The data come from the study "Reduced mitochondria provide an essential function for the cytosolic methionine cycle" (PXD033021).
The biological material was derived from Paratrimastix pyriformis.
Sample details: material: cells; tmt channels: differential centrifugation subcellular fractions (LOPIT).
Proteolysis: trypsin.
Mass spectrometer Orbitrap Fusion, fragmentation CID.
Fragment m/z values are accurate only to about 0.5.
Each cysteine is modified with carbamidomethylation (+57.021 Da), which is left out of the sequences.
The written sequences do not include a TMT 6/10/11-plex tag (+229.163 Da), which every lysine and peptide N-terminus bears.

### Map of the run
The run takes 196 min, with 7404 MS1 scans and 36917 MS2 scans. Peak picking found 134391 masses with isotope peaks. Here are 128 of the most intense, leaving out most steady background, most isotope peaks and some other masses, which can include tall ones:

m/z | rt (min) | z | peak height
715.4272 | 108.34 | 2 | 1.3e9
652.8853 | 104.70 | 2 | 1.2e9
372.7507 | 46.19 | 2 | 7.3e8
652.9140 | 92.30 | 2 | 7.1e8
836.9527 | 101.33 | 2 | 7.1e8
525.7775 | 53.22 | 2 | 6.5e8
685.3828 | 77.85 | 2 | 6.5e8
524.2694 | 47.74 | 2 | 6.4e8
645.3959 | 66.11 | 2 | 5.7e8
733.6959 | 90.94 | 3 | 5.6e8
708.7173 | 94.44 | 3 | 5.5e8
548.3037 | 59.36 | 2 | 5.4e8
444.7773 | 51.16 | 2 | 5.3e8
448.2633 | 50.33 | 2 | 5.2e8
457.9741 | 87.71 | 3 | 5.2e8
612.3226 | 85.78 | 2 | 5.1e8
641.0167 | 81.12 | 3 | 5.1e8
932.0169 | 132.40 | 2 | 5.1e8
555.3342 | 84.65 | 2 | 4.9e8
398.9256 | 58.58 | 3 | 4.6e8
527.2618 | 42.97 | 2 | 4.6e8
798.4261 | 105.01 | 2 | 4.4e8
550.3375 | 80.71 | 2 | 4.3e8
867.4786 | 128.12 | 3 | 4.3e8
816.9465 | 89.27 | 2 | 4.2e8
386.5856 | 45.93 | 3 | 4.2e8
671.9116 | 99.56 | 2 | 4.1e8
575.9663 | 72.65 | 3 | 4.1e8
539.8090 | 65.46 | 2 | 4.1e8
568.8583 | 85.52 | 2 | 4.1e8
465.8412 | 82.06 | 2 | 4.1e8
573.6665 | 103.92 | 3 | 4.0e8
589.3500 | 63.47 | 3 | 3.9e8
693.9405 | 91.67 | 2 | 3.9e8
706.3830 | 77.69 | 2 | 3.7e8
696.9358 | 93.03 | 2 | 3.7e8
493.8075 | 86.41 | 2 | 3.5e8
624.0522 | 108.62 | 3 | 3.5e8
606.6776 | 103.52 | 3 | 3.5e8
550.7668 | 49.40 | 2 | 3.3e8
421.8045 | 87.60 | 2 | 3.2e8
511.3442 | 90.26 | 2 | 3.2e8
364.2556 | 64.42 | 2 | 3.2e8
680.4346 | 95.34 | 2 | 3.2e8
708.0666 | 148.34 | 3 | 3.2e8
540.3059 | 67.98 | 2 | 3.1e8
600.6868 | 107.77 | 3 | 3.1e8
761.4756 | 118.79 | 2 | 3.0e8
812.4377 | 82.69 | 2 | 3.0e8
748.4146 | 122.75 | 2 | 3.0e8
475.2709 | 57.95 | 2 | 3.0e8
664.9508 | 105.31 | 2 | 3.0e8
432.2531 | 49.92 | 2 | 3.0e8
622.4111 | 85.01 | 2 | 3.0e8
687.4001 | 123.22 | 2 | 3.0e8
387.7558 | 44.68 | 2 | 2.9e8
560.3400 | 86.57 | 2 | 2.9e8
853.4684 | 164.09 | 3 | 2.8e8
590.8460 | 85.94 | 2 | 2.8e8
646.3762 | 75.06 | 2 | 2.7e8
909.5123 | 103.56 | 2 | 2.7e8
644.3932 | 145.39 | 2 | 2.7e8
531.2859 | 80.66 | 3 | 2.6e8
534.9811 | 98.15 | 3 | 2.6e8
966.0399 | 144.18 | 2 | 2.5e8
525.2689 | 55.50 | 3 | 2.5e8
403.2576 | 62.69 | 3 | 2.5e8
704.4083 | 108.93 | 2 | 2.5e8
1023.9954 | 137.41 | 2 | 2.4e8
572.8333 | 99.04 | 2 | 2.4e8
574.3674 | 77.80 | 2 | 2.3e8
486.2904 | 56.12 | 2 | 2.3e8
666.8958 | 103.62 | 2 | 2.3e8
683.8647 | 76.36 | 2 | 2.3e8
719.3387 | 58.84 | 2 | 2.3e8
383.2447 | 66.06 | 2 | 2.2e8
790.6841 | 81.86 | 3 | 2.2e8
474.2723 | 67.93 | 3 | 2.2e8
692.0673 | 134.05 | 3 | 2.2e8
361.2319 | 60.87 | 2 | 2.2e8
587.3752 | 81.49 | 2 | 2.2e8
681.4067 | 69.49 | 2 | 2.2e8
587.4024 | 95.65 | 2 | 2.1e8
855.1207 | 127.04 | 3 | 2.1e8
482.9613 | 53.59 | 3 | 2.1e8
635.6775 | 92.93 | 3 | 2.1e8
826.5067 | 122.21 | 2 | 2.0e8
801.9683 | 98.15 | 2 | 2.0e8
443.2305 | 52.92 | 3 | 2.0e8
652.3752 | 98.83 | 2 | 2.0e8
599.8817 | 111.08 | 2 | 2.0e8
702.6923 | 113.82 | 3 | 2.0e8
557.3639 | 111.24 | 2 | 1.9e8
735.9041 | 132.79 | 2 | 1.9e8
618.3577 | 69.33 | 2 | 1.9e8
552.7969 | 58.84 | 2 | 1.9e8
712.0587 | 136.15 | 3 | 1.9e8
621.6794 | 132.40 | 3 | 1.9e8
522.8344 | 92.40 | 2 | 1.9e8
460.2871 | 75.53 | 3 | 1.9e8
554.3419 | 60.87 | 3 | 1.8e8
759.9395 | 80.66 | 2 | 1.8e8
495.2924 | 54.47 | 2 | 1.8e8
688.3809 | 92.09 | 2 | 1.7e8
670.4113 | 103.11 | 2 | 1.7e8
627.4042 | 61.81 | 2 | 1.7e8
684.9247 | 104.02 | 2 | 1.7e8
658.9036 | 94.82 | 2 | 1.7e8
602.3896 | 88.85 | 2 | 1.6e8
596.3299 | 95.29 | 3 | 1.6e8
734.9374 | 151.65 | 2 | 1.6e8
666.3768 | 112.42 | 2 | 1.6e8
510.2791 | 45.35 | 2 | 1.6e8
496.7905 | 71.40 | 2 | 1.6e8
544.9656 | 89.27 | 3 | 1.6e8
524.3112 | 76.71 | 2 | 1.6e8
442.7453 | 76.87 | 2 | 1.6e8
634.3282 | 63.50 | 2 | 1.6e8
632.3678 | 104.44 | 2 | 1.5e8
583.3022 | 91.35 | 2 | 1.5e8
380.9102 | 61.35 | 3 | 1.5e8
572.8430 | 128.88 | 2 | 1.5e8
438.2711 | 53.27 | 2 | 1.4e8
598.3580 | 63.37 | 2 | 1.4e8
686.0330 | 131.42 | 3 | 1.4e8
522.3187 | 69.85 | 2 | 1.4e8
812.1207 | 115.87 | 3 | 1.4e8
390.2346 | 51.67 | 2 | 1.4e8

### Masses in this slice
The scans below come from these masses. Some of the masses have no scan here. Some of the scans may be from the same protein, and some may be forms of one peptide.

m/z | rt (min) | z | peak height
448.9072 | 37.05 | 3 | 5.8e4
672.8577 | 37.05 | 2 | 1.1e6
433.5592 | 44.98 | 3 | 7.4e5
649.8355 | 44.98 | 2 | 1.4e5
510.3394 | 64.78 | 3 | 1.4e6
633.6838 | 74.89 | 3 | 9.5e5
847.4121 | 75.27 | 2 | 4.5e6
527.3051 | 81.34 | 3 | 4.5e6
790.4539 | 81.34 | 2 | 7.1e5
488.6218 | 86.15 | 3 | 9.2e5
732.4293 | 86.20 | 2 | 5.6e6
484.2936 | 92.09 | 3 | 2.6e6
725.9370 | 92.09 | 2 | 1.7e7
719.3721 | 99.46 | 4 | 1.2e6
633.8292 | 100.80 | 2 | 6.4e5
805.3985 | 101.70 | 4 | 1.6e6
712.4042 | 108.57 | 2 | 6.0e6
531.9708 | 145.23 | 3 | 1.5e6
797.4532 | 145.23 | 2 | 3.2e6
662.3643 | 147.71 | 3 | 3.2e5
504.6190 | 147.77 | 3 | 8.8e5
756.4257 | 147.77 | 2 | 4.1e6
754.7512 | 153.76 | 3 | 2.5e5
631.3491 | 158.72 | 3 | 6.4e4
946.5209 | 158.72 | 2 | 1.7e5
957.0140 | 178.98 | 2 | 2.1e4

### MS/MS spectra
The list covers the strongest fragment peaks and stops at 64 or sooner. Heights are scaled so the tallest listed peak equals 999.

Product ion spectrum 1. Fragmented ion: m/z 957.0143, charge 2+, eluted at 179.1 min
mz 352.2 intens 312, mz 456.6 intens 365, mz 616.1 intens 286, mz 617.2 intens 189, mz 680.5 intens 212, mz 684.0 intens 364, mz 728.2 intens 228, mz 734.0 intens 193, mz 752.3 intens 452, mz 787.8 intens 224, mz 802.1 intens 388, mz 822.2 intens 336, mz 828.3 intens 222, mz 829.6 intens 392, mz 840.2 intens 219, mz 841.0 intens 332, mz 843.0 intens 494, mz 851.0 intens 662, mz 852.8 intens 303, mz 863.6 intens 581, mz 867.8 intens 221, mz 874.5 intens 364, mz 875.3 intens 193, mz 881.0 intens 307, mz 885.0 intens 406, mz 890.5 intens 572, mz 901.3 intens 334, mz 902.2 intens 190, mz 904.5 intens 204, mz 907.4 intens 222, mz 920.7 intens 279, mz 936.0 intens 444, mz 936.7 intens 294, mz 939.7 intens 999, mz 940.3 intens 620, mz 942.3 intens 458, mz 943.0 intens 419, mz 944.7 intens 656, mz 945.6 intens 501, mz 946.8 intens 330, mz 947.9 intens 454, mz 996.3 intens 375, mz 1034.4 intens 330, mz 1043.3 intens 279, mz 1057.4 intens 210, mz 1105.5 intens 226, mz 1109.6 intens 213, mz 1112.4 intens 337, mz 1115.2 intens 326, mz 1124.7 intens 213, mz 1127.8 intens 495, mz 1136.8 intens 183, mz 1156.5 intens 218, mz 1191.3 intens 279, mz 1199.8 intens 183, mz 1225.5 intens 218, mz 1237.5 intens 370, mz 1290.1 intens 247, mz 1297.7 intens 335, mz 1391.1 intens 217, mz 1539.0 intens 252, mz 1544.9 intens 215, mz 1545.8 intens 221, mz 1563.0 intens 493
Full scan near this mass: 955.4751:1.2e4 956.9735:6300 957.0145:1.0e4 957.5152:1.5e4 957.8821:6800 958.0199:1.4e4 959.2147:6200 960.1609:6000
Top hit: no peptide assigned

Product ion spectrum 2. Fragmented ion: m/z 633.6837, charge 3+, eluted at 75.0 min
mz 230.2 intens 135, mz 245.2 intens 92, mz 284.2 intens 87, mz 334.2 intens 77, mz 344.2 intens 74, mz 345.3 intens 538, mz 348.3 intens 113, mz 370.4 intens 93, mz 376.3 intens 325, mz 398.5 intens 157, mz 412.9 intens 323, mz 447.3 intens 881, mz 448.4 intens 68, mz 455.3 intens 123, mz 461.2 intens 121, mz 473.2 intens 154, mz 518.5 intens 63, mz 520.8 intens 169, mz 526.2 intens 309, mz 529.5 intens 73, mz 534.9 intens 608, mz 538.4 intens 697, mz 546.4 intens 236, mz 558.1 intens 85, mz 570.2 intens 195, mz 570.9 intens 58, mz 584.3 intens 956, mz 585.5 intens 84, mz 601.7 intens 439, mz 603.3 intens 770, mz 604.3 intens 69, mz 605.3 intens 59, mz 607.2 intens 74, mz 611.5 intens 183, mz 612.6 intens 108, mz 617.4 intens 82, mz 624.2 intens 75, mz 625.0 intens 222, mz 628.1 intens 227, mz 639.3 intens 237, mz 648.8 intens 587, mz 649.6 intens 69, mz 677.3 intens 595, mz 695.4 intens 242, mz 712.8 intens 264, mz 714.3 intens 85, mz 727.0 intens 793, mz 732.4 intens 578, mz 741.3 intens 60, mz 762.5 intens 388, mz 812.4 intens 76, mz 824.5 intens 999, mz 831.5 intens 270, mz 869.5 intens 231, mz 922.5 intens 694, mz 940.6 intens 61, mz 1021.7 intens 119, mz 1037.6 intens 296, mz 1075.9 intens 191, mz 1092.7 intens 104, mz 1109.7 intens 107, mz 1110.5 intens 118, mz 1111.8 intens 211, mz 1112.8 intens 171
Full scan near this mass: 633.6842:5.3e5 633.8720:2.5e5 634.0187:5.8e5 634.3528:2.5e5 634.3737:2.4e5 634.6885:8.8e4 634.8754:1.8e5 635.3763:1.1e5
Top hit: AEAGHEPFVEGVAK (0.99)
From: Maltase (PAPYR_6319, A0ABQ8UFK0)
Peak annotations:
| m/z | ion |
|---|---|
| 348.3 | b(5)²⁺ |
| 376.3 | y(1) |
| 412.9 | b(6)²⁺ |
| 447.3 | y(2) |
| 448.4 | y(2) 13C |
| 461.2 | b(7)²⁺ |
| 473.2 | a(3) |
| 534.9 | b(8)²⁺ |
| 538.4 | y(8)²⁺ |
| 546.4 | y(3) |
| 584.3 | b(9)²⁺ |
| 603.3 | y(4) |
| 604.3 | y(4) 13C |
| 648.8 | b(10)²⁺ |
| 677.3 | b(11)²⁺ or b(5)-H2O |
| 695.4 | b(5) |
| 727.0 | b(12)²⁺ |
| 732.4 | y(5) |
| 762.5 | b(13)²⁺ |
| 824.5 | b(6) |
| 831.5 | y(6) |

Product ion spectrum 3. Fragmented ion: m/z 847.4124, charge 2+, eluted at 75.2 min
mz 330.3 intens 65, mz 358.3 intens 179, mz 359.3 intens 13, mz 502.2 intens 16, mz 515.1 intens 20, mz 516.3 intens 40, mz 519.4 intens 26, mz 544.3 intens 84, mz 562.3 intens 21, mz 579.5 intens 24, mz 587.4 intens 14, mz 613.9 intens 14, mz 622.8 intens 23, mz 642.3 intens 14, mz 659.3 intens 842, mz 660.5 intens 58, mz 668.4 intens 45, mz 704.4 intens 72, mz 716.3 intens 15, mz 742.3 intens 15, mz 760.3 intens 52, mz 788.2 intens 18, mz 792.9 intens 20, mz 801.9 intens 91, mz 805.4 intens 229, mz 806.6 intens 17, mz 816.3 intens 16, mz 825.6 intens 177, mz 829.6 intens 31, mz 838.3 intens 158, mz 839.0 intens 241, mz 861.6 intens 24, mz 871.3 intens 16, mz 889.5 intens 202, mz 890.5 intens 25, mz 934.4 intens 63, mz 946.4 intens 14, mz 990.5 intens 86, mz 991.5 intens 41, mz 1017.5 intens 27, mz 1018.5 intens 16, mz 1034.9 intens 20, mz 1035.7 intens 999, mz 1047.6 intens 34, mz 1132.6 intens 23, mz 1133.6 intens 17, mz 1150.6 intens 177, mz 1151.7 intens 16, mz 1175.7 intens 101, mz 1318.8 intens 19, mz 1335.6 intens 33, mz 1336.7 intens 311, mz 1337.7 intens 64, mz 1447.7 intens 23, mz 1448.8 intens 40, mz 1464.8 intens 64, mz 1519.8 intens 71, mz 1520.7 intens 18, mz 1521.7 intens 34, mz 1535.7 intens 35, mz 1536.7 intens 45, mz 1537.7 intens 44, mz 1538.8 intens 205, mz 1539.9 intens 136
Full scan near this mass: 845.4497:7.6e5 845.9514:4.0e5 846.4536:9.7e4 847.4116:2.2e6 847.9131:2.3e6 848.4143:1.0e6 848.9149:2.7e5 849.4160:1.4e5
Top hit: QWDTETGQCLAR (0.99)
From: Pre-mRNA-processing factor 17 (PAPYR_11508, A0ABQ8U971)
Peak annotations:
| m/z | ion |
|---|---|
| 330.3 | a(1) |
| 358.3 | b(1) |
| 516.3 | a(2) |
| 519.4 | y(4) |
| 544.3 | b(2) |
| 659.3 | b(3) |
| 704.4 | y(6) |
| 760.3 | b(4) |
| 805.4 | y(7) |
| 838.3 | parent-H2O²⁺ |
| 861.6 | a(5) |
| 889.5 | b(5) |
| 890.5 | b(5) 13C |
| 934.4 | y(8) |
| 990.5 | b(6) |
| 991.5 | b(6) 13C |
| 1017.5 | y(9)-H2O |
| 1035.7 | y(9) |
| 1047.6 | b(7) |
| 1132.6 | y(10)-H2O |
| 1150.6 | y(10) |
| 1151.7 | y(10) 13C |
| 1175.7 | b(8) |
| 1335.6 | b(9) |
| 1336.7 | y(11) |
| 1337.7 | y(11) 13C |
| 1448.8 | b(10) |
| 1519.8 | b(11) |
| 1520.7 | b(11) 13C |

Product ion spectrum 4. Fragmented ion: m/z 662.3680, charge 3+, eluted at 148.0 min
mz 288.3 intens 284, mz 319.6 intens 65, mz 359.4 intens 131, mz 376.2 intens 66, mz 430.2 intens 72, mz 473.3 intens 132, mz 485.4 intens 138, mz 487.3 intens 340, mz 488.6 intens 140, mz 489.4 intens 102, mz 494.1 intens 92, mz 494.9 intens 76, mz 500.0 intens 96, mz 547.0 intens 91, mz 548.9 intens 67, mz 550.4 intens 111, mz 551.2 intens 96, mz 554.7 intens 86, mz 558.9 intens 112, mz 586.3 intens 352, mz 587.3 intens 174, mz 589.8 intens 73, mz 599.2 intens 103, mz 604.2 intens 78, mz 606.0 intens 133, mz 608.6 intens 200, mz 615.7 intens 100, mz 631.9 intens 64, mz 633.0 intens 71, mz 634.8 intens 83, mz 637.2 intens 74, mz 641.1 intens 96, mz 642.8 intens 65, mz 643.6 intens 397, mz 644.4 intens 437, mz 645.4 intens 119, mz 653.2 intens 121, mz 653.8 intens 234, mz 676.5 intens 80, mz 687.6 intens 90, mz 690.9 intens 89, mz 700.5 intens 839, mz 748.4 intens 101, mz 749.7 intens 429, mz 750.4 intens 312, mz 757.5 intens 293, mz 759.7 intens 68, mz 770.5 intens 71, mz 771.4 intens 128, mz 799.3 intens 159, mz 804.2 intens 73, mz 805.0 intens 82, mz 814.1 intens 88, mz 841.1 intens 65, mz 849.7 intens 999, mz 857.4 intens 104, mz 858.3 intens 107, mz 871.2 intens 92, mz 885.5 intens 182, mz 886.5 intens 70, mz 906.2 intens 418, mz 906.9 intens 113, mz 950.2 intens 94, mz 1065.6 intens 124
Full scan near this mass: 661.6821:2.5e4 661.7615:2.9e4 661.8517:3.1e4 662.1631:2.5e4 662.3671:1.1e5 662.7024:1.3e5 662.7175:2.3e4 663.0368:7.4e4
Top hit: EAGGVAGSELDALVQALR (0.99)
From: EGF-like domain-containing protein (PAPYR_1257, A0ABQ8USI6)
Peak annotations:
| m/z | ion |
|---|---|
| 288.3 | y(2) |
| 359.4 | y(3) or b(1) |
| 430.2 | b(2) |
| 485.4 | b(9)-H2O²⁺ |
| 487.3 | y(4) or b(3) |
| 500.0 | y(9)²⁺ |
| 586.3 | y(5) |
| 587.3 | y(5) 13C |
| 634.8 | b(12)-H2O²⁺ |
| 643.6 | b(12)²⁺ or b(5) |
| 700.5 | b(13)²⁺ |
| 749.7 | y(15)²⁺ or b(14)²⁺ |
| 770.5 | y(7) |
| 771.4 | b(7) |
| 805.0 | b(15)-H2O²⁺ or y(17)-H2O²⁺ |
| 814.1 | y(17)²⁺ or b(15)²⁺ |
| 849.7 | b(16)²⁺ |
| 858.3 | b(8) |
| 885.5 | y(8) |
| 886.5 | y(8) 13C |
| 906.2 | b(17)²⁺ |

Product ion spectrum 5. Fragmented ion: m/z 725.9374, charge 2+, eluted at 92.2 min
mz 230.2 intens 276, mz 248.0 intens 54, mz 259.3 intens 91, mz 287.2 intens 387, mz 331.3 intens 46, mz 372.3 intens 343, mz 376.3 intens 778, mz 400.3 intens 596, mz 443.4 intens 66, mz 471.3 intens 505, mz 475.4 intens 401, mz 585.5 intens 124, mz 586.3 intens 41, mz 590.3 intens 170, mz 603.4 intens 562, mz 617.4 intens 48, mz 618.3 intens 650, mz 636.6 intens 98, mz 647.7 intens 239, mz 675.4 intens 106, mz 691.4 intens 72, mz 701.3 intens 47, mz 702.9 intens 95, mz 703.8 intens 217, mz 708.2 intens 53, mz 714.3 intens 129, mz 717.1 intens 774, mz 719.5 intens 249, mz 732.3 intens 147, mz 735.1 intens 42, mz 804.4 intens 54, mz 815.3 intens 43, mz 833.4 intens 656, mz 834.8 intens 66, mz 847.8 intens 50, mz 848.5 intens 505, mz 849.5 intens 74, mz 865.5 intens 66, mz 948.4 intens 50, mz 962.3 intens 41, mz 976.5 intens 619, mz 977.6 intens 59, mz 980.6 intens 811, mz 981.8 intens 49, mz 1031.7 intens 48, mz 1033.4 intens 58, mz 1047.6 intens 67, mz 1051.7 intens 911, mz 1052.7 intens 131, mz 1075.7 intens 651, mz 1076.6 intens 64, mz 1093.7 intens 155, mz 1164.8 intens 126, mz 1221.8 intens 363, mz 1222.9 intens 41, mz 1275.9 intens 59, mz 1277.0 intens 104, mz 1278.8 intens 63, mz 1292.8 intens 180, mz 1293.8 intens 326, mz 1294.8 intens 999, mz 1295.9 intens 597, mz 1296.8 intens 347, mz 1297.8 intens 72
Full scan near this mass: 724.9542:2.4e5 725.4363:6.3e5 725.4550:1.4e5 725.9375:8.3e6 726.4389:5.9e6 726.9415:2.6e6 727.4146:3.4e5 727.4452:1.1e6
Top hit: GIAFTEQVK (0.99)
From: DUF302 domain-containing protein (PAPYR_2858, A0ABQ8UTE0)
Peak annotations:
| m/z | ion |
|---|---|
| 259.3 | a(1) |
| 287.2 | b(1) |
| 372.3 | a(2) |
| 376.3 | y(1) |
| 400.3 | b(2) |
| 443.4 | a(3) |
| 471.3 | b(3) |
| 475.4 | y(2) |
| 585.5 | y(3)-H2O |
| 603.4 | y(3) |
| 618.3 | b(4) |
| 691.4 | a(5) |
| 701.3 | b(5)-H2O |
| 717.1 | parent-H2O²⁺ |
| 719.5 | b(5) |
| 732.3 | y(4) |
| 833.4 | y(5) |
| 848.5 | b(6) |
| 849.5 | b(6) 13C |
| 976.5 | b(7) |
| 977.6 | b(7) 13C |
| 980.6 | y(6) |
| 981.8 | y(6) 13C |
| 1047.6 | a(8) |
| 1051.7 | y(7) |
| 1052.7 | y(7) 13C |
| 1075.7 | b(8) |
| 1076.6 | b(8) 13C |
| 1164.8 | y(8) |

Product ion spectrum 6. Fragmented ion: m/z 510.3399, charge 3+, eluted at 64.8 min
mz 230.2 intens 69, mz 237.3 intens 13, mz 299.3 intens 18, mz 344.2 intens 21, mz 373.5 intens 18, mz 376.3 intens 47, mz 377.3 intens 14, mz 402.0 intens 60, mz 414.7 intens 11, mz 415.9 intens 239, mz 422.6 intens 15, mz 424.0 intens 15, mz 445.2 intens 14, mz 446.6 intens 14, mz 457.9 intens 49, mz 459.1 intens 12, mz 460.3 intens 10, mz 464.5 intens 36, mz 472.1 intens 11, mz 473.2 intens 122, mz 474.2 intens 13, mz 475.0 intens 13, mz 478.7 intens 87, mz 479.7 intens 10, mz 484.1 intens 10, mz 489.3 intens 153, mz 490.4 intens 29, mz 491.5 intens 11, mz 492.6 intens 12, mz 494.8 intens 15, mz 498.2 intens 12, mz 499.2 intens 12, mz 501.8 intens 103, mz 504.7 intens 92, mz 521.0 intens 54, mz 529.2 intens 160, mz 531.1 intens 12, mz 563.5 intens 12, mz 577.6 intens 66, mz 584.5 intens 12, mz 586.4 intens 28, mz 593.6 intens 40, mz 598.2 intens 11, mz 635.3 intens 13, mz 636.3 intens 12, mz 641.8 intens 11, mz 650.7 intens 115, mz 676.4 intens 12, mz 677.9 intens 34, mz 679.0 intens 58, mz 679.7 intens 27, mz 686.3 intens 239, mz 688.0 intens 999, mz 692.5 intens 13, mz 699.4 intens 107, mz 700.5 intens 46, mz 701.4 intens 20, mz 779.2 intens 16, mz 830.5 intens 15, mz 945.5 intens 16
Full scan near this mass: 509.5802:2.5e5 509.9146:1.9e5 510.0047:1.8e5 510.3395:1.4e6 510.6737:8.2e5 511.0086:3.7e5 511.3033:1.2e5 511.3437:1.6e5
Top hit: NEKPILK (0.85)
Peak annotations:
| m/z | ion |
|---|---|
| 344.2 | b(1) |
| 376.3 | y(1) |
| 377.3 | y(1) 13C |
| 415.9 | b(3)²⁺ |
| 464.5 | b(4)²⁺ |
| 473.2 | b(2) |
| 474.2 | b(2) 13C |
| 489.3 | y(2) |
| 490.4 | y(2) 13C |
| 504.7 | parent-H2O³⁺ |
| 521.0 | b(5)²⁺ |
| 529.2 | y(5)²⁺ |
| 577.6 | b(6)²⁺ |
| 593.6 | y(6)²⁺ |
| 699.4 | y(4) |
| 700.5 | y(4) 13C |

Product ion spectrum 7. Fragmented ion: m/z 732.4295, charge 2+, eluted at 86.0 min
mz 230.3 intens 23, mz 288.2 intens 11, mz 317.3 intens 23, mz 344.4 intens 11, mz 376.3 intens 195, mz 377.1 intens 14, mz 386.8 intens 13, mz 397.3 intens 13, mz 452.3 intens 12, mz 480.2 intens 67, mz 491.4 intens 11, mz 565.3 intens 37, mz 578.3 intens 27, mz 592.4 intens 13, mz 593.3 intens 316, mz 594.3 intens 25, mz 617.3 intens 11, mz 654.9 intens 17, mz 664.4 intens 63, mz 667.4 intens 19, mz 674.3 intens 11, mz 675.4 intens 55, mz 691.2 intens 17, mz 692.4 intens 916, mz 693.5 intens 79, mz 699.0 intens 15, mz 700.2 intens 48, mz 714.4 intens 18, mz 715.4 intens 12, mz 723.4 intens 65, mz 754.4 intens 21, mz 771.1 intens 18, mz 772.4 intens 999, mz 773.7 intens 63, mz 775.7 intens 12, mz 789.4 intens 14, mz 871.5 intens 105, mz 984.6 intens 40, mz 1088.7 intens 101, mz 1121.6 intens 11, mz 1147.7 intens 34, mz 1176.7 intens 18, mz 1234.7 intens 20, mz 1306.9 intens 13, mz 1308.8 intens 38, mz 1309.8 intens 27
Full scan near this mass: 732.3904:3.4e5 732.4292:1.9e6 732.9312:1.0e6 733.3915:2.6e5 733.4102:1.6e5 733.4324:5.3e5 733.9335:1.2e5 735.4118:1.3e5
Top hit: SYLVPPSDK (0.99)
From: Pre-mRNA-processing factor 17 (PAPYR_11508, A0ABQ8U971)
Peak annotations:
| m/z | ion |
|---|---|
| 317.3 | b(1) |
| 376.3 | y(1) |
| 377.1 | y(1) 13C |
| 480.2 | b(2) |
| 565.3 | a(3) |
| 578.3 | y(3) |
| 593.3 | b(3) |
| 594.3 | b(3) 13C |
| 664.4 | a(4) |
| 675.4 | y(4) |
| 692.4 | b(4) |
| 693.5 | b(4) 13C |
| 723.4 | parent-H2O²⁺ |
| 754.4 | y(5)-H2O |
| 772.4 | y(5) |
| 871.5 | y(6) |
| 984.6 | y(7) |
| 1088.7 | b(8) |
| 1147.7 | y(8) |

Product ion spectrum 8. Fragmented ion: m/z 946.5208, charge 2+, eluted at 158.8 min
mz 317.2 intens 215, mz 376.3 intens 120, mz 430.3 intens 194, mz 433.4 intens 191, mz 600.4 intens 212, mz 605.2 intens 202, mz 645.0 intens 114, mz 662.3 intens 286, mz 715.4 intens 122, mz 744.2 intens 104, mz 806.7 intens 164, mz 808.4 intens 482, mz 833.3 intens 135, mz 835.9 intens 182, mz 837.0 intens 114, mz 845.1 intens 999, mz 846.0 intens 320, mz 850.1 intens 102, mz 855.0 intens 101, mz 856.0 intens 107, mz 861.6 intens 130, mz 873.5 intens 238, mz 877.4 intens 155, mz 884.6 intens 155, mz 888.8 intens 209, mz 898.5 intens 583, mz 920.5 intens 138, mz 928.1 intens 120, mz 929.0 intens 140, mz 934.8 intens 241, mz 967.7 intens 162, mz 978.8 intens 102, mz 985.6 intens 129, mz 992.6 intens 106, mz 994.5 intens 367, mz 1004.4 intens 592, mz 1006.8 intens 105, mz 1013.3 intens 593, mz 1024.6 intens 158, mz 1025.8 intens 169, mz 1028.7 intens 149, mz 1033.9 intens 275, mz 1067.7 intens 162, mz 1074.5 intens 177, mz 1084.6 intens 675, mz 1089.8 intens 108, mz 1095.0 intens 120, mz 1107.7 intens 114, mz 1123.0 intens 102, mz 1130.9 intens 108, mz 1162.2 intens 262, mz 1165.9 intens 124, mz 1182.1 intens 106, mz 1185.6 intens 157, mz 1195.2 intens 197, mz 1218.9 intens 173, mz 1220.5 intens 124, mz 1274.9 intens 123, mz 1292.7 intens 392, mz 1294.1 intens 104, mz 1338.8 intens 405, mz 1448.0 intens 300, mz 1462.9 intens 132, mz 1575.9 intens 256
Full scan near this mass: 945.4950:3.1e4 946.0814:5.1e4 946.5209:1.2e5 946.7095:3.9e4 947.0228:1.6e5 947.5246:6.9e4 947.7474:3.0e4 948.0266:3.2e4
Top hit: SIGIGQISVTDFQLGQ (0.99)
From: THO complex subunit 3 (PAPYR_6335, A0ABQ8UFN9)
Peak annotations:
| m/z | ion |
|---|---|
| 317.2 | y(3) or b(1) |
| 430.3 | b(2) |
| 600.4 | b(4) |
| 808.4 | y(7) |
| 898.5 | b(7) |
| 985.6 | b(8) |
| 994.5 | y(9) |
| 1067.7 | b(9)-NH3 |
| 1084.6 | b(9) |
| 1107.7 | y(10) |
| 1185.6 | b(10) |
| 1292.7 | y(12) |
| 1462.9 | y(14) |
| 1575.9 | b(13) or y(15) |

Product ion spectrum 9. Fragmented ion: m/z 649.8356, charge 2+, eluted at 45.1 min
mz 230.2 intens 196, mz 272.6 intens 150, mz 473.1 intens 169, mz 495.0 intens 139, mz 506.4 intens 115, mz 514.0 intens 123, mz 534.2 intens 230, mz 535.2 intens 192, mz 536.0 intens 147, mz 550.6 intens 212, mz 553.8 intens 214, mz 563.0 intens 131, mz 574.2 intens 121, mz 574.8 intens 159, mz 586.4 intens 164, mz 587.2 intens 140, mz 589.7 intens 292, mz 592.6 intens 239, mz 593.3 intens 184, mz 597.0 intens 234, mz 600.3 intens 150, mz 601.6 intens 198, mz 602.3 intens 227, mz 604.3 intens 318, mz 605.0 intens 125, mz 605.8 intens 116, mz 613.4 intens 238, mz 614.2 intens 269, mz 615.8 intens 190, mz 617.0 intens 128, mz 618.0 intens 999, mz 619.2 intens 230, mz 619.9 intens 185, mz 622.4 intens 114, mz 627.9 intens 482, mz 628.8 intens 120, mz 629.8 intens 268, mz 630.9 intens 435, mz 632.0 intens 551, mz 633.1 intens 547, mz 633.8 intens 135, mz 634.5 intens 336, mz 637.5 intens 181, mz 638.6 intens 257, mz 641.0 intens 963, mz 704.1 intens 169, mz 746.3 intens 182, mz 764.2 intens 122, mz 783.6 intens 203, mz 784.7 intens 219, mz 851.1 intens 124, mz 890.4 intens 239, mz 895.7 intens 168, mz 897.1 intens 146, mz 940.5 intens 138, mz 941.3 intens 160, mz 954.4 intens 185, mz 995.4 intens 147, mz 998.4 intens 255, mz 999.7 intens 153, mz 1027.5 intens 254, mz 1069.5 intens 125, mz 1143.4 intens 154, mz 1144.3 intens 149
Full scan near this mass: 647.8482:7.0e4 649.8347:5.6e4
Top hit: ATACAWHPR (0.99)
From: THO complex subunit 3 (PAPYR_6335, A0ABQ8UFN9)
Peak annotations:
| m/z | ion |
|---|---|
| 473.1 | b(3) |
| 641.0 | parent-H2O²⁺ |
| 704.1 | b(5) |
| 890.4 | b(6) |
| 998.4 | y(8) |
| 1027.5 | b(7) |

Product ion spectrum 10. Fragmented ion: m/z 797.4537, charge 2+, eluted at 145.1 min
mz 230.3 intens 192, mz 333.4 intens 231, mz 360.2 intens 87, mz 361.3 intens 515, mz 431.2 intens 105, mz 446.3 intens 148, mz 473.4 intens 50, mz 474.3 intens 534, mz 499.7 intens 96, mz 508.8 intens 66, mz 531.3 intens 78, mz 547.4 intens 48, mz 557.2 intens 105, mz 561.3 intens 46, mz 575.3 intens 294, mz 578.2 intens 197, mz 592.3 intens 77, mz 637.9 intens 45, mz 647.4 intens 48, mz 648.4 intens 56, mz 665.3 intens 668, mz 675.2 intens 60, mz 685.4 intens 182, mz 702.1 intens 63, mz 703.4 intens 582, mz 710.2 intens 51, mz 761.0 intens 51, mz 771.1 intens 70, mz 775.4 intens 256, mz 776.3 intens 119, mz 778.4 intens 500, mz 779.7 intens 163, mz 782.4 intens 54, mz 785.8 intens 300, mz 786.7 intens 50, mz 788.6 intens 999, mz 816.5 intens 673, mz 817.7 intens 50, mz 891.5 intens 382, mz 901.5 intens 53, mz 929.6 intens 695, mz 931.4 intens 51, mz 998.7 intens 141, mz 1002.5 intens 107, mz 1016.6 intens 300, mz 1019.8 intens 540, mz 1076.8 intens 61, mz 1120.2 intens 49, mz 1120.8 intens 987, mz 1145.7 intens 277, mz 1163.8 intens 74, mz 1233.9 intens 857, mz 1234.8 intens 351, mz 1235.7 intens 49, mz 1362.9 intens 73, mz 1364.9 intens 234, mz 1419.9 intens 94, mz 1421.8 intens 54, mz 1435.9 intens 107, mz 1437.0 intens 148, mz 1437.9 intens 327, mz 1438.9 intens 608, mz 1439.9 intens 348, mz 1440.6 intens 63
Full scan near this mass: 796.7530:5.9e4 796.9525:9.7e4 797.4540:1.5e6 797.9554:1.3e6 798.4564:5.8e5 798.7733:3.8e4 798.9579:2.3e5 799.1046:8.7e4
Top hit: MLTQLISFAQGR (0.99)
From: methionine--tRNA ligase (PAPYR_783, A0ABQ8UUG6)
Peak annotations:
| m/z | ion |
|---|---|
| 333.4 | y(6)²⁺ or a(1) |
| 360.2 | y(3) |
| 361.3 | b(1) |
| 431.2 | y(4) |
| 446.3 | a(2) |
| 474.3 | b(2) |
| 547.4 | a(3) |
| 561.3 | y(5)-NH3 |
| 575.3 | b(3) |
| 578.2 | y(5) |
| 647.4 | y(6)-H2O |
| 648.4 | y(6)-NH3 |
| 665.3 | y(6) |
| 685.4 | b(4)-H2O |
| 703.4 | b(4) |
| 778.4 | y(7) |
| 788.6 | parent-H2O²⁺ |
| 816.5 | b(5) |
| 891.5 | y(8) |
| 929.6 | b(6) |
| 998.7 | b(7)-H2O |
| 1002.5 | y(9)-NH3 |
| 1016.6 | b(7) |
| 1120.8 | y(10) |
| 1145.7 | b(8)-H2O |
| 1163.8 | b(8) |
| 1233.9 | y(11) |
| 1234.8 | y(11) 13C |
| 1362.9 | b(10) |
| 1419.9 | b(11) |

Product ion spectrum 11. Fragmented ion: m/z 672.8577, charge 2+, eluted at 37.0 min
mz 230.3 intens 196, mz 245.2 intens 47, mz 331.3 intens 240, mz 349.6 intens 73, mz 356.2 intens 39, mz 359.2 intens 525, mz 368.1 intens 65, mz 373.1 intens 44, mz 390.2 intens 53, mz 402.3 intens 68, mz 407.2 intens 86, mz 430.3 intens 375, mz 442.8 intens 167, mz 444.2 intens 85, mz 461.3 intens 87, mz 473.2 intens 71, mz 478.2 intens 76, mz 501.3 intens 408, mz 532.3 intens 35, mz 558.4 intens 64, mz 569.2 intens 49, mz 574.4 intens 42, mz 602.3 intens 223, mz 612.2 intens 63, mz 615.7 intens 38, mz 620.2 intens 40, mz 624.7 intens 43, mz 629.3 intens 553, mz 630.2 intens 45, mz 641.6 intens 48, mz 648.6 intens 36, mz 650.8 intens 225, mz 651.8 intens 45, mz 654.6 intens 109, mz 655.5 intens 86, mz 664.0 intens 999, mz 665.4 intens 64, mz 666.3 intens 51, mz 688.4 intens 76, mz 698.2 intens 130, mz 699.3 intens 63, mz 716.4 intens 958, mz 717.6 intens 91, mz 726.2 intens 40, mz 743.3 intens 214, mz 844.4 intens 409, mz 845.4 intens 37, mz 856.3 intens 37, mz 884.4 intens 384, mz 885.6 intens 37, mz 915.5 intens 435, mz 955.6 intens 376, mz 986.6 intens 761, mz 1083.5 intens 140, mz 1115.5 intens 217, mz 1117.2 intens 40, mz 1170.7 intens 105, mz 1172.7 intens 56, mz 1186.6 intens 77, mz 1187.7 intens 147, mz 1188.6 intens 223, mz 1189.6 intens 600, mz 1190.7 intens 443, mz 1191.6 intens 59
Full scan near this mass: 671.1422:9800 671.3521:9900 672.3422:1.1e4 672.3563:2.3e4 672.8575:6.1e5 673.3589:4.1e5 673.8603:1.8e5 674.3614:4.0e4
Top hit: EAATNPAAQSR (0.99)
From: methionine--tRNA ligase (PAPYR_783, A0ABQ8UUG6)
Peak annotations:
| m/z | ion |
|---|---|
| 331.3 | a(1) |
| 359.2 | b(1) |
| 373.1 | y(3)-NH3 |
| 390.2 | y(3) |
| 402.3 | a(2) |
| 430.3 | b(2) |
| 444.2 | y(4)-NH3 |
| 461.3 | y(4) |
| 473.2 | a(3) |
| 501.3 | b(3) |
| 532.3 | y(5) |
| 574.4 | a(4) |
| 602.3 | b(4) |
| 612.2 | y(6)-NH3 |
| 629.3 | y(6) |
| 630.2 | y(6) 13C |
| 664.0 | parent-H2O²⁺ |
| 688.4 | a(5) |
| 716.4 | b(5) |
| 726.2 | y(7)-NH3 |
| 743.3 | y(7) |
| 844.4 | y(8) |
| 845.4 | y(8) 13C |
| 884.4 | b(7) |
| 885.6 | b(7) 13C |
| 915.5 | y(9) |
| 955.6 | b(8) |
| 986.6 | y(10) |
| 1083.5 | b(9) |
| 1170.7 | b(10) |

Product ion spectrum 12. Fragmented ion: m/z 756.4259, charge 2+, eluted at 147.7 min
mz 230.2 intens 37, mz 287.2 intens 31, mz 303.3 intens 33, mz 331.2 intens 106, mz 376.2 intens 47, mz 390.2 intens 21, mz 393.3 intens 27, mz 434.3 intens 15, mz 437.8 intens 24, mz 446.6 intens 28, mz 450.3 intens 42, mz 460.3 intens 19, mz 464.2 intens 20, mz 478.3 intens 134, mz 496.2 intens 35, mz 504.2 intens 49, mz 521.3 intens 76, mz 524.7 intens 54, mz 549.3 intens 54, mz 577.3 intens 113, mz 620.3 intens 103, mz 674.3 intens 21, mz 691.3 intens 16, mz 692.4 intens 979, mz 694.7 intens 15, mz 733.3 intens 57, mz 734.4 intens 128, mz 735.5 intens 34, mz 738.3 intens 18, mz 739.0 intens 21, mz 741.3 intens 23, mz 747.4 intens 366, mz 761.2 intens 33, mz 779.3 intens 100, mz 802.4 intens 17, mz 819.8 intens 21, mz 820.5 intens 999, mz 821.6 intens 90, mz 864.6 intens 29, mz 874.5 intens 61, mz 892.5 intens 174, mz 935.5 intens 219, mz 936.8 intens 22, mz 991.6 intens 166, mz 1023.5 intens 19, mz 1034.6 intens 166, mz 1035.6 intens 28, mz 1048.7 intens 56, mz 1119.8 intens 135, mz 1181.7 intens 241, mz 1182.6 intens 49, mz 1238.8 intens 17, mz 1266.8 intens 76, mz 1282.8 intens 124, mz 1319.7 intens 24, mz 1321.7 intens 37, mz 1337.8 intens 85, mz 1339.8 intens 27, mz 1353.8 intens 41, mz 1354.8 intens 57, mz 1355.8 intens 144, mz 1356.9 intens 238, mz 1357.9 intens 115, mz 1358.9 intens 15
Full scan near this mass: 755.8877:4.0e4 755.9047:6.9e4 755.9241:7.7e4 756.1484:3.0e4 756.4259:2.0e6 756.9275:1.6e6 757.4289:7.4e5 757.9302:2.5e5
Top hit: TFVDSIVGAFAR (0.99)
From: methionine--tRNA ligase (PAPYR_783, A0ABQ8UUG6)
Peak annotations:
| m/z | ion |
|---|---|
| 303.3 | a(1) |
| 331.2 | b(1) |
| 376.2 | y(3)-NH3 |
| 393.3 | y(3) |
| 450.3 | a(2) |
| 460.3 | b(2)-H2O |
| 478.3 | b(2) |
| 504.2 | y(5)-NH3 |
| 521.3 | y(5) |
| 549.3 | a(3) |
| 577.3 | b(3) |
| 620.3 | y(6) |
| 674.3 | b(4)-H2O |
| 692.4 | b(4) |
| 733.3 | y(7) |
| 747.4 | parent-H2O²⁺ |
| 761.2 | b(5)-H2O |
| 779.3 | b(5) |
| 820.5 | y(8) |
| 821.6 | y(8) 13C |
| 864.6 | a(6) |
| 874.5 | b(6)-H2O |
| 892.5 | b(6) |
| 935.5 | y(9) |
| 991.6 | b(7) |
| 1034.6 | y(10) |
| 1035.6 | y(10) 13C |
| 1048.7 | b(8) |
| 1119.8 | b(9) |
| 1181.7 | y(11) |
| 1182.6 | y(11) 13C |
| 1266.8 | b(10) |
| 1319.7 | b(11)-H2O |
| 1337.8 | b(11) |

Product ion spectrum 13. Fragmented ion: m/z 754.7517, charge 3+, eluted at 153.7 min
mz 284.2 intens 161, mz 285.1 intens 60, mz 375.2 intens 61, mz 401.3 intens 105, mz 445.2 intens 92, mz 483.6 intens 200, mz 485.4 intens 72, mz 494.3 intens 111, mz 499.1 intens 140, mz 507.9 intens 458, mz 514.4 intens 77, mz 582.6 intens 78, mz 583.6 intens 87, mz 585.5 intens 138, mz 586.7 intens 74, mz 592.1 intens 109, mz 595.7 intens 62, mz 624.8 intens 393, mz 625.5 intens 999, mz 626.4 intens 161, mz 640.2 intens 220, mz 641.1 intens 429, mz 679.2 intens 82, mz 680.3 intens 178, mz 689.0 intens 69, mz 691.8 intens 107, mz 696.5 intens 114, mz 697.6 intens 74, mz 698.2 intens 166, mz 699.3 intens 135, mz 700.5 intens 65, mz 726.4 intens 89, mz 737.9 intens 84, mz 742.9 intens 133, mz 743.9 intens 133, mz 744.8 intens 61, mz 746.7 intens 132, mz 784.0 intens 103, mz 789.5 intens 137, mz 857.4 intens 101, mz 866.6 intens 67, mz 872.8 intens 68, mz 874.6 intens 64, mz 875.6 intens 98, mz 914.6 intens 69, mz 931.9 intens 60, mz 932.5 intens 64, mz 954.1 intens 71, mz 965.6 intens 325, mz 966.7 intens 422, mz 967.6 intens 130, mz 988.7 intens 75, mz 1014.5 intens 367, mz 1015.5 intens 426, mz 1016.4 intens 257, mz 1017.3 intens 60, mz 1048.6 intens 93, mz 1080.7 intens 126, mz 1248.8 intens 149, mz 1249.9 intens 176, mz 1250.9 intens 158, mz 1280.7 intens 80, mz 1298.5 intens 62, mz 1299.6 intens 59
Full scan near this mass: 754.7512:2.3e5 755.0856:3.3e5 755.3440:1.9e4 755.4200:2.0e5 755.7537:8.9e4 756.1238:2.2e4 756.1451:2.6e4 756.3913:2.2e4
Top hit: TYTTCGTPADPGLIALILR (0.99)
From: Kinesin-like protein (PAPYR_3258, A0ABQ8UN57)
Peak annotations:
| m/z | ion |
|---|---|
| 401.3 | y(3) |
| 483.6 | y(9)²⁺ |
| 494.3 | b(2) |
| 507.9 | b(7)²⁺ |
| 514.4 | y(4) |
| 585.5 | y(5) |
| 592.1 | b(9)²⁺ |
| 624.8 | y(12)²⁺ |
| 689.0 | b(11)-H2O²⁺ |
| 696.5 | b(4) |
| 698.2 | b(11)²⁺ |
| 726.4 | b(12)²⁺ |
| 784.0 | y(15)²⁺ |
| 965.6 | y(9) |
| 966.7 | y(18)²⁺ |
| 1014.5 | b(7) |
| 1080.7 | y(10) |
| 1248.8 | y(12) |

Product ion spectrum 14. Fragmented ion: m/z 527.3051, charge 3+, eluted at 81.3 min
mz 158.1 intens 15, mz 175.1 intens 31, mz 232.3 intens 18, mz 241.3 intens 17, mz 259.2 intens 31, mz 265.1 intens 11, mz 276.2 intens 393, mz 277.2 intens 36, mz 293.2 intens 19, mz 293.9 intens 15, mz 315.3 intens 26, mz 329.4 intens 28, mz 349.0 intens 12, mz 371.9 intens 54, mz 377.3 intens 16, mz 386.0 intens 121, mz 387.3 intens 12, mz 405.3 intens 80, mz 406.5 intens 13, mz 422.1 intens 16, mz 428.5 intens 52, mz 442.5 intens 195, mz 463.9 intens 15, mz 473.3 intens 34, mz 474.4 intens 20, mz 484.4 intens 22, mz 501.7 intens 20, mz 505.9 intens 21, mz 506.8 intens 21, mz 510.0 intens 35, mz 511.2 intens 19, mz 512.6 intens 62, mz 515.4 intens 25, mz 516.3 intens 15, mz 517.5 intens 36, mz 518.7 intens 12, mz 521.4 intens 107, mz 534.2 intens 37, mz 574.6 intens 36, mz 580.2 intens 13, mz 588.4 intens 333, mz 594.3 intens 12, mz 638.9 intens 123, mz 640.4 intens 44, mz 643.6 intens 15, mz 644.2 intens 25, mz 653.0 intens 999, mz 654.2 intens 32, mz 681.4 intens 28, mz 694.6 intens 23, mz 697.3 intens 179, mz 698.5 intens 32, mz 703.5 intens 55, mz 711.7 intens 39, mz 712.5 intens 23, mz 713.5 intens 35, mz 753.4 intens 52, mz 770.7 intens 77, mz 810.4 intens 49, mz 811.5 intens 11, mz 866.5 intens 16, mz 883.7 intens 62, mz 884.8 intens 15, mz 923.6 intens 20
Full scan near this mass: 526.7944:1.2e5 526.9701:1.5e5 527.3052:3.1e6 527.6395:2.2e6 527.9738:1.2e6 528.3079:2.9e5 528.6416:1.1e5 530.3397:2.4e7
Top hit: RISALIYEETR (0.99)
From: Histone H4 (PAPYR_1215, A0ABQ8UHJ3)
Peak annotations:
| m/z | ion |
|---|---|
| 175.1 | y(1) |
| 259.2 | y(2)-NH3 |
| 276.2 | y(2) |
| 329.4 | b(4)²⁺ |
| 386.0 | b(5)²⁺ |
| 405.3 | y(3) |
| 406.5 | y(3) 13C |
| 442.5 | b(6)²⁺ |
| 521.4 | parent-H2O³⁺ |
| 534.2 | y(4) |
| 588.4 | b(8)²⁺ |
| 640.4 | b(4)-NH3 |
| 653.0 | b(9)²⁺ |
| 697.3 | y(5) |
| 698.5 | y(5) 13C |
| 703.5 | b(10)²⁺ |
| 770.7 | b(5) |
| 810.4 | y(6) |
| 811.5 | y(6) 13C |
| 883.7 | b(6) |
| 884.8 | b(6) 13C |

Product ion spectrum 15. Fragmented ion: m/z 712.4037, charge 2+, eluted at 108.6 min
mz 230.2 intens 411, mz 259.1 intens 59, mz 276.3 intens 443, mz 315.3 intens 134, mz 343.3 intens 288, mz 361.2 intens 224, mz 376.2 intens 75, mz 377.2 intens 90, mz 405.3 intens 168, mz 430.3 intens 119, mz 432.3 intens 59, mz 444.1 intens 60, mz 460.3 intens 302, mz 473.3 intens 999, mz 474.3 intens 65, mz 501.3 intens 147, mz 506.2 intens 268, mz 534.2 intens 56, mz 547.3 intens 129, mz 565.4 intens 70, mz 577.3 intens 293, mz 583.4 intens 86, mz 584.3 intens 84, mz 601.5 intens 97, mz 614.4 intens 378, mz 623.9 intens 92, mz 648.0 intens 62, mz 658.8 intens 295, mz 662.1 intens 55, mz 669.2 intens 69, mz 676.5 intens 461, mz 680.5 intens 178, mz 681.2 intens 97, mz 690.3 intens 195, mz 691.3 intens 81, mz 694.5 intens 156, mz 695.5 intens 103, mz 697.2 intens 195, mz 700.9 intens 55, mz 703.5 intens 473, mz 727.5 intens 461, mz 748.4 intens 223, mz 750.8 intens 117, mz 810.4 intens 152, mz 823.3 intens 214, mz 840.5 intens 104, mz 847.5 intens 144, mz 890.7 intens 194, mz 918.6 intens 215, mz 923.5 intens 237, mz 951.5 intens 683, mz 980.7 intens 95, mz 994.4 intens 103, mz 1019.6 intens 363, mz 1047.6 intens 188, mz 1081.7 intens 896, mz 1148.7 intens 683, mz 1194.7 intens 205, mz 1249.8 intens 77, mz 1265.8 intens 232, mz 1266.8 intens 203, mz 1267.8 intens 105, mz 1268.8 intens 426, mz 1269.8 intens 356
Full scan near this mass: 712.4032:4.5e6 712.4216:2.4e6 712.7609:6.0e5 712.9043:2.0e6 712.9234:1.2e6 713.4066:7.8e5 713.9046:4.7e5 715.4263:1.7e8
Against scan 14, the neutral mass is about 156.10 Da lighter. Recurring here: that scan's y(2), y(3), y(4), y(5) and y(6). Shifted by that mass: scan 14's b(5) to 614.4 (b(4) here), b(6) to 727.5 (b(5) here).
Top hit: ISALIYEETR (0.99)
From: Histone H4 (PAPYR_1215, A0ABQ8UHJ3)
Peak annotations:
| m/z | ion |
|---|---|
| 259.1 | y(2)-NH3 |
| 276.3 | y(2) |
| 315.3 | a(1) |
| 343.3 | b(1) |
| 405.3 | y(3) |
| 430.3 | b(2) |
| 473.3 | a(3) |
| 501.3 | b(3) |
| 534.2 | y(4) |
| 614.4 | b(4) |
| 697.2 | y(5) |
| 703.5 | parent-H2O²⁺ |
| 727.5 | b(5) |
| 810.4 | y(6) |
| 890.7 | b(6) |
| 923.5 | y(7) |
| 994.4 | y(8) |
| 1019.6 | b(7) |
| 1081.7 | y(9) |
| 1148.7 | b(8) |
| 1249.8 | b(9) |

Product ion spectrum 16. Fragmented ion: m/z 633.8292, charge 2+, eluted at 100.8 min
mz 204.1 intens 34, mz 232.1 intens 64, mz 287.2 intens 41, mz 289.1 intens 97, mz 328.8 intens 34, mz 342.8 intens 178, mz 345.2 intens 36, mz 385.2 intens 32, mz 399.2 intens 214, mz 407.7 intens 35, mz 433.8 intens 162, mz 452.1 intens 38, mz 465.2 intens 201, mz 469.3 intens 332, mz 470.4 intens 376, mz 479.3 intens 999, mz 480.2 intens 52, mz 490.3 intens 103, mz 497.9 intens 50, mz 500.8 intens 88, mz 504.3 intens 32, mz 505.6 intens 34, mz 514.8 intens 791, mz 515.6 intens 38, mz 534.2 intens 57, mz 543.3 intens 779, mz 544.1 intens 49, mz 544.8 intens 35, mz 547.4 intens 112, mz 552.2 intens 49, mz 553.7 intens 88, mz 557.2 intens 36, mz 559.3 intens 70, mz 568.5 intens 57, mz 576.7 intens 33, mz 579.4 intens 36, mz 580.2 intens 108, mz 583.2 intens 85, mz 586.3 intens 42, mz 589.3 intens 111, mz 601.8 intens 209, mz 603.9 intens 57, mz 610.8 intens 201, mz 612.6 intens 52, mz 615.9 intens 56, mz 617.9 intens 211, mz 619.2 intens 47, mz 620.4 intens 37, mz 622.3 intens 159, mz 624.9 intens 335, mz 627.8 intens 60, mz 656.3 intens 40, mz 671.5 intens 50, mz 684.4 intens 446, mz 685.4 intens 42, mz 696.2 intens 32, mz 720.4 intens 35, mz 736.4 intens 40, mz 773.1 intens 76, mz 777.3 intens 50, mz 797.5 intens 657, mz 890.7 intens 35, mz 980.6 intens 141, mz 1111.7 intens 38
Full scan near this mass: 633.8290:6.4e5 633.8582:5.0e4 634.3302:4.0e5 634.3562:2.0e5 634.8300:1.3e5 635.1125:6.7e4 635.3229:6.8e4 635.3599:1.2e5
Top hit: FLGHICAGY (0.99)
From: Pre-mRNA-processing factor 17 (PAPYR_11508, A0ABQ8U971)
Peak annotations:
| m/z | ion |
|---|---|
| 342.8 | b(4)²⁺ |
| 399.2 | b(5)²⁺ |
| 470.4 | y(4) |
| 479.3 | b(6)²⁺ |
| 490.3 | b(2) |
| 514.8 | b(7)²⁺ |
| 543.3 | b(8)²⁺ |
| 547.4 | b(3) |
| 583.2 | y(5) |
| 624.9 | parent-H2O²⁺ |
| 684.4 | b(4) |
| 685.4 | b(4) 13C |
| 720.4 | y(6) |
| 777.3 | y(7) |
| 797.5 | b(5) |

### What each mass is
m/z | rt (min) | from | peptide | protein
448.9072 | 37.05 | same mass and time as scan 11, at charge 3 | EAATNPAAQSR | methionine--tRNA ligase (A0ABQ8UUG6)
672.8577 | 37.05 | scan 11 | EAATNPAAQSR | methionine--tRNA ligase (A0ABQ8UUG6)
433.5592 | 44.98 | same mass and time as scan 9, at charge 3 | ATACAWHPR | THO complex subunit 3 (A0ABQ8UFN9)
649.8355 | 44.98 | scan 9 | ATACAWHPR | THO complex subunit 3 (A0ABQ8UFN9)
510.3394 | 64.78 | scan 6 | NEKPILK | -
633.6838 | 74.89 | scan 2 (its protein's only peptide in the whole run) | AEAGHEPFVEGVAK | Maltase (A0ABQ8UFK0) (rests on one peptide)
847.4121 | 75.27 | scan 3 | QWDTETGQCLAR | Pre-mRNA-processing factor 17 (A0ABQ8U971)
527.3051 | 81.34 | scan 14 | RISALIYEETR | Histone H4 (A0ABQ8UHJ3)
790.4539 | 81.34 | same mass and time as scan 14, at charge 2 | RISALIYEETR | Histone H4 (A0ABQ8UHJ3)
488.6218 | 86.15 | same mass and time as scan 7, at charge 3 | SYLVPPSDK | Pre-mRNA-processing factor 17 (A0ABQ8U971)
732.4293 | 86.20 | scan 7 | SYLVPPSDK | Pre-mRNA-processing factor 17 (A0ABQ8U971)
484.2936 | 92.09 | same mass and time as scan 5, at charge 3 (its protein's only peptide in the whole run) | GIAFTEQVK | DUF302 domain-containing protein (A0ABQ8UTE0) (rests on one peptide)
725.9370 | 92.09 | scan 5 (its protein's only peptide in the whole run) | GIAFTEQVK | DUF302 domain-containing protein (A0ABQ8UTE0) (rests on one peptide)
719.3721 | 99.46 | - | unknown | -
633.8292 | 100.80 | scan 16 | FLGHICAGY | Pre-mRNA-processing factor 17 (A0ABQ8U971)
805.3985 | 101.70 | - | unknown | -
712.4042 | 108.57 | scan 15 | ISALIYEETR | Histone H4 (A0ABQ8UHJ3)
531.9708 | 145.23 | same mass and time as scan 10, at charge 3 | MLTQLISFAQGR | methionine--tRNA ligase (A0ABQ8UUG6)
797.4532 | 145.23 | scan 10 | MLTQLISFAQGR | methionine--tRNA ligase (A0ABQ8UUG6)
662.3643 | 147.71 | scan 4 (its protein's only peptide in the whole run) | EAGGVAGSELDALVQALR | EGF-like domain-containing protein (A0ABQ8USI6) (rests on one peptide)
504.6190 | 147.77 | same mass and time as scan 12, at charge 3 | TFVDSIVGAFAR | methionine--tRNA ligase (A0ABQ8UUG6)
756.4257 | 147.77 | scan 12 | TFVDSIVGAFAR | methionine--tRNA ligase (A0ABQ8UUG6)
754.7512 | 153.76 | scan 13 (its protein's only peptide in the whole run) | TYTTCGTPADPGLIALILR | Kinesin-like protein (A0ABQ8UN57) (rests on one peptide)
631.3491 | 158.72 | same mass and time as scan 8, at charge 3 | SIGIGQISVTDFQLGQ | THO complex subunit 3 (A0ABQ8UFN9)
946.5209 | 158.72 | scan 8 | SIGIGQISVTDFQLGQ | THO complex subunit 3 (A0ABQ8UFN9)
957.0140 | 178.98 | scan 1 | unknown | -

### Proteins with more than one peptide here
- Scans 3, 7 and 16: 3 peptides of Pre-mRNA-processing factor 17 (PAPYR_11508, A0ABQ8U971). These scans cover residues 343-351, 447-458 and 589-597 of its 666 residues.
- Scans 8 and 9: 2 peptides of THO complex subunit 3 (PAPYR_6335, A0ABQ8UFN9). These scans cover residues 311-319 and 329-344 of its 344 residues.
- Scans 10, 11 and 12: 3 peptides of methionine--tRNA ligase (PAPYR_783, A0ABQ8UUG6). These scans cover residues 915-926, 1087-1098 and 1504-1514 of its 1646 residues.
- Scans 14 and 15: 2 peptides of Histone H4 (PAPYR_1215, A0ABQ8UHJ3). These scans cover residues 46-56 of its 103 residues.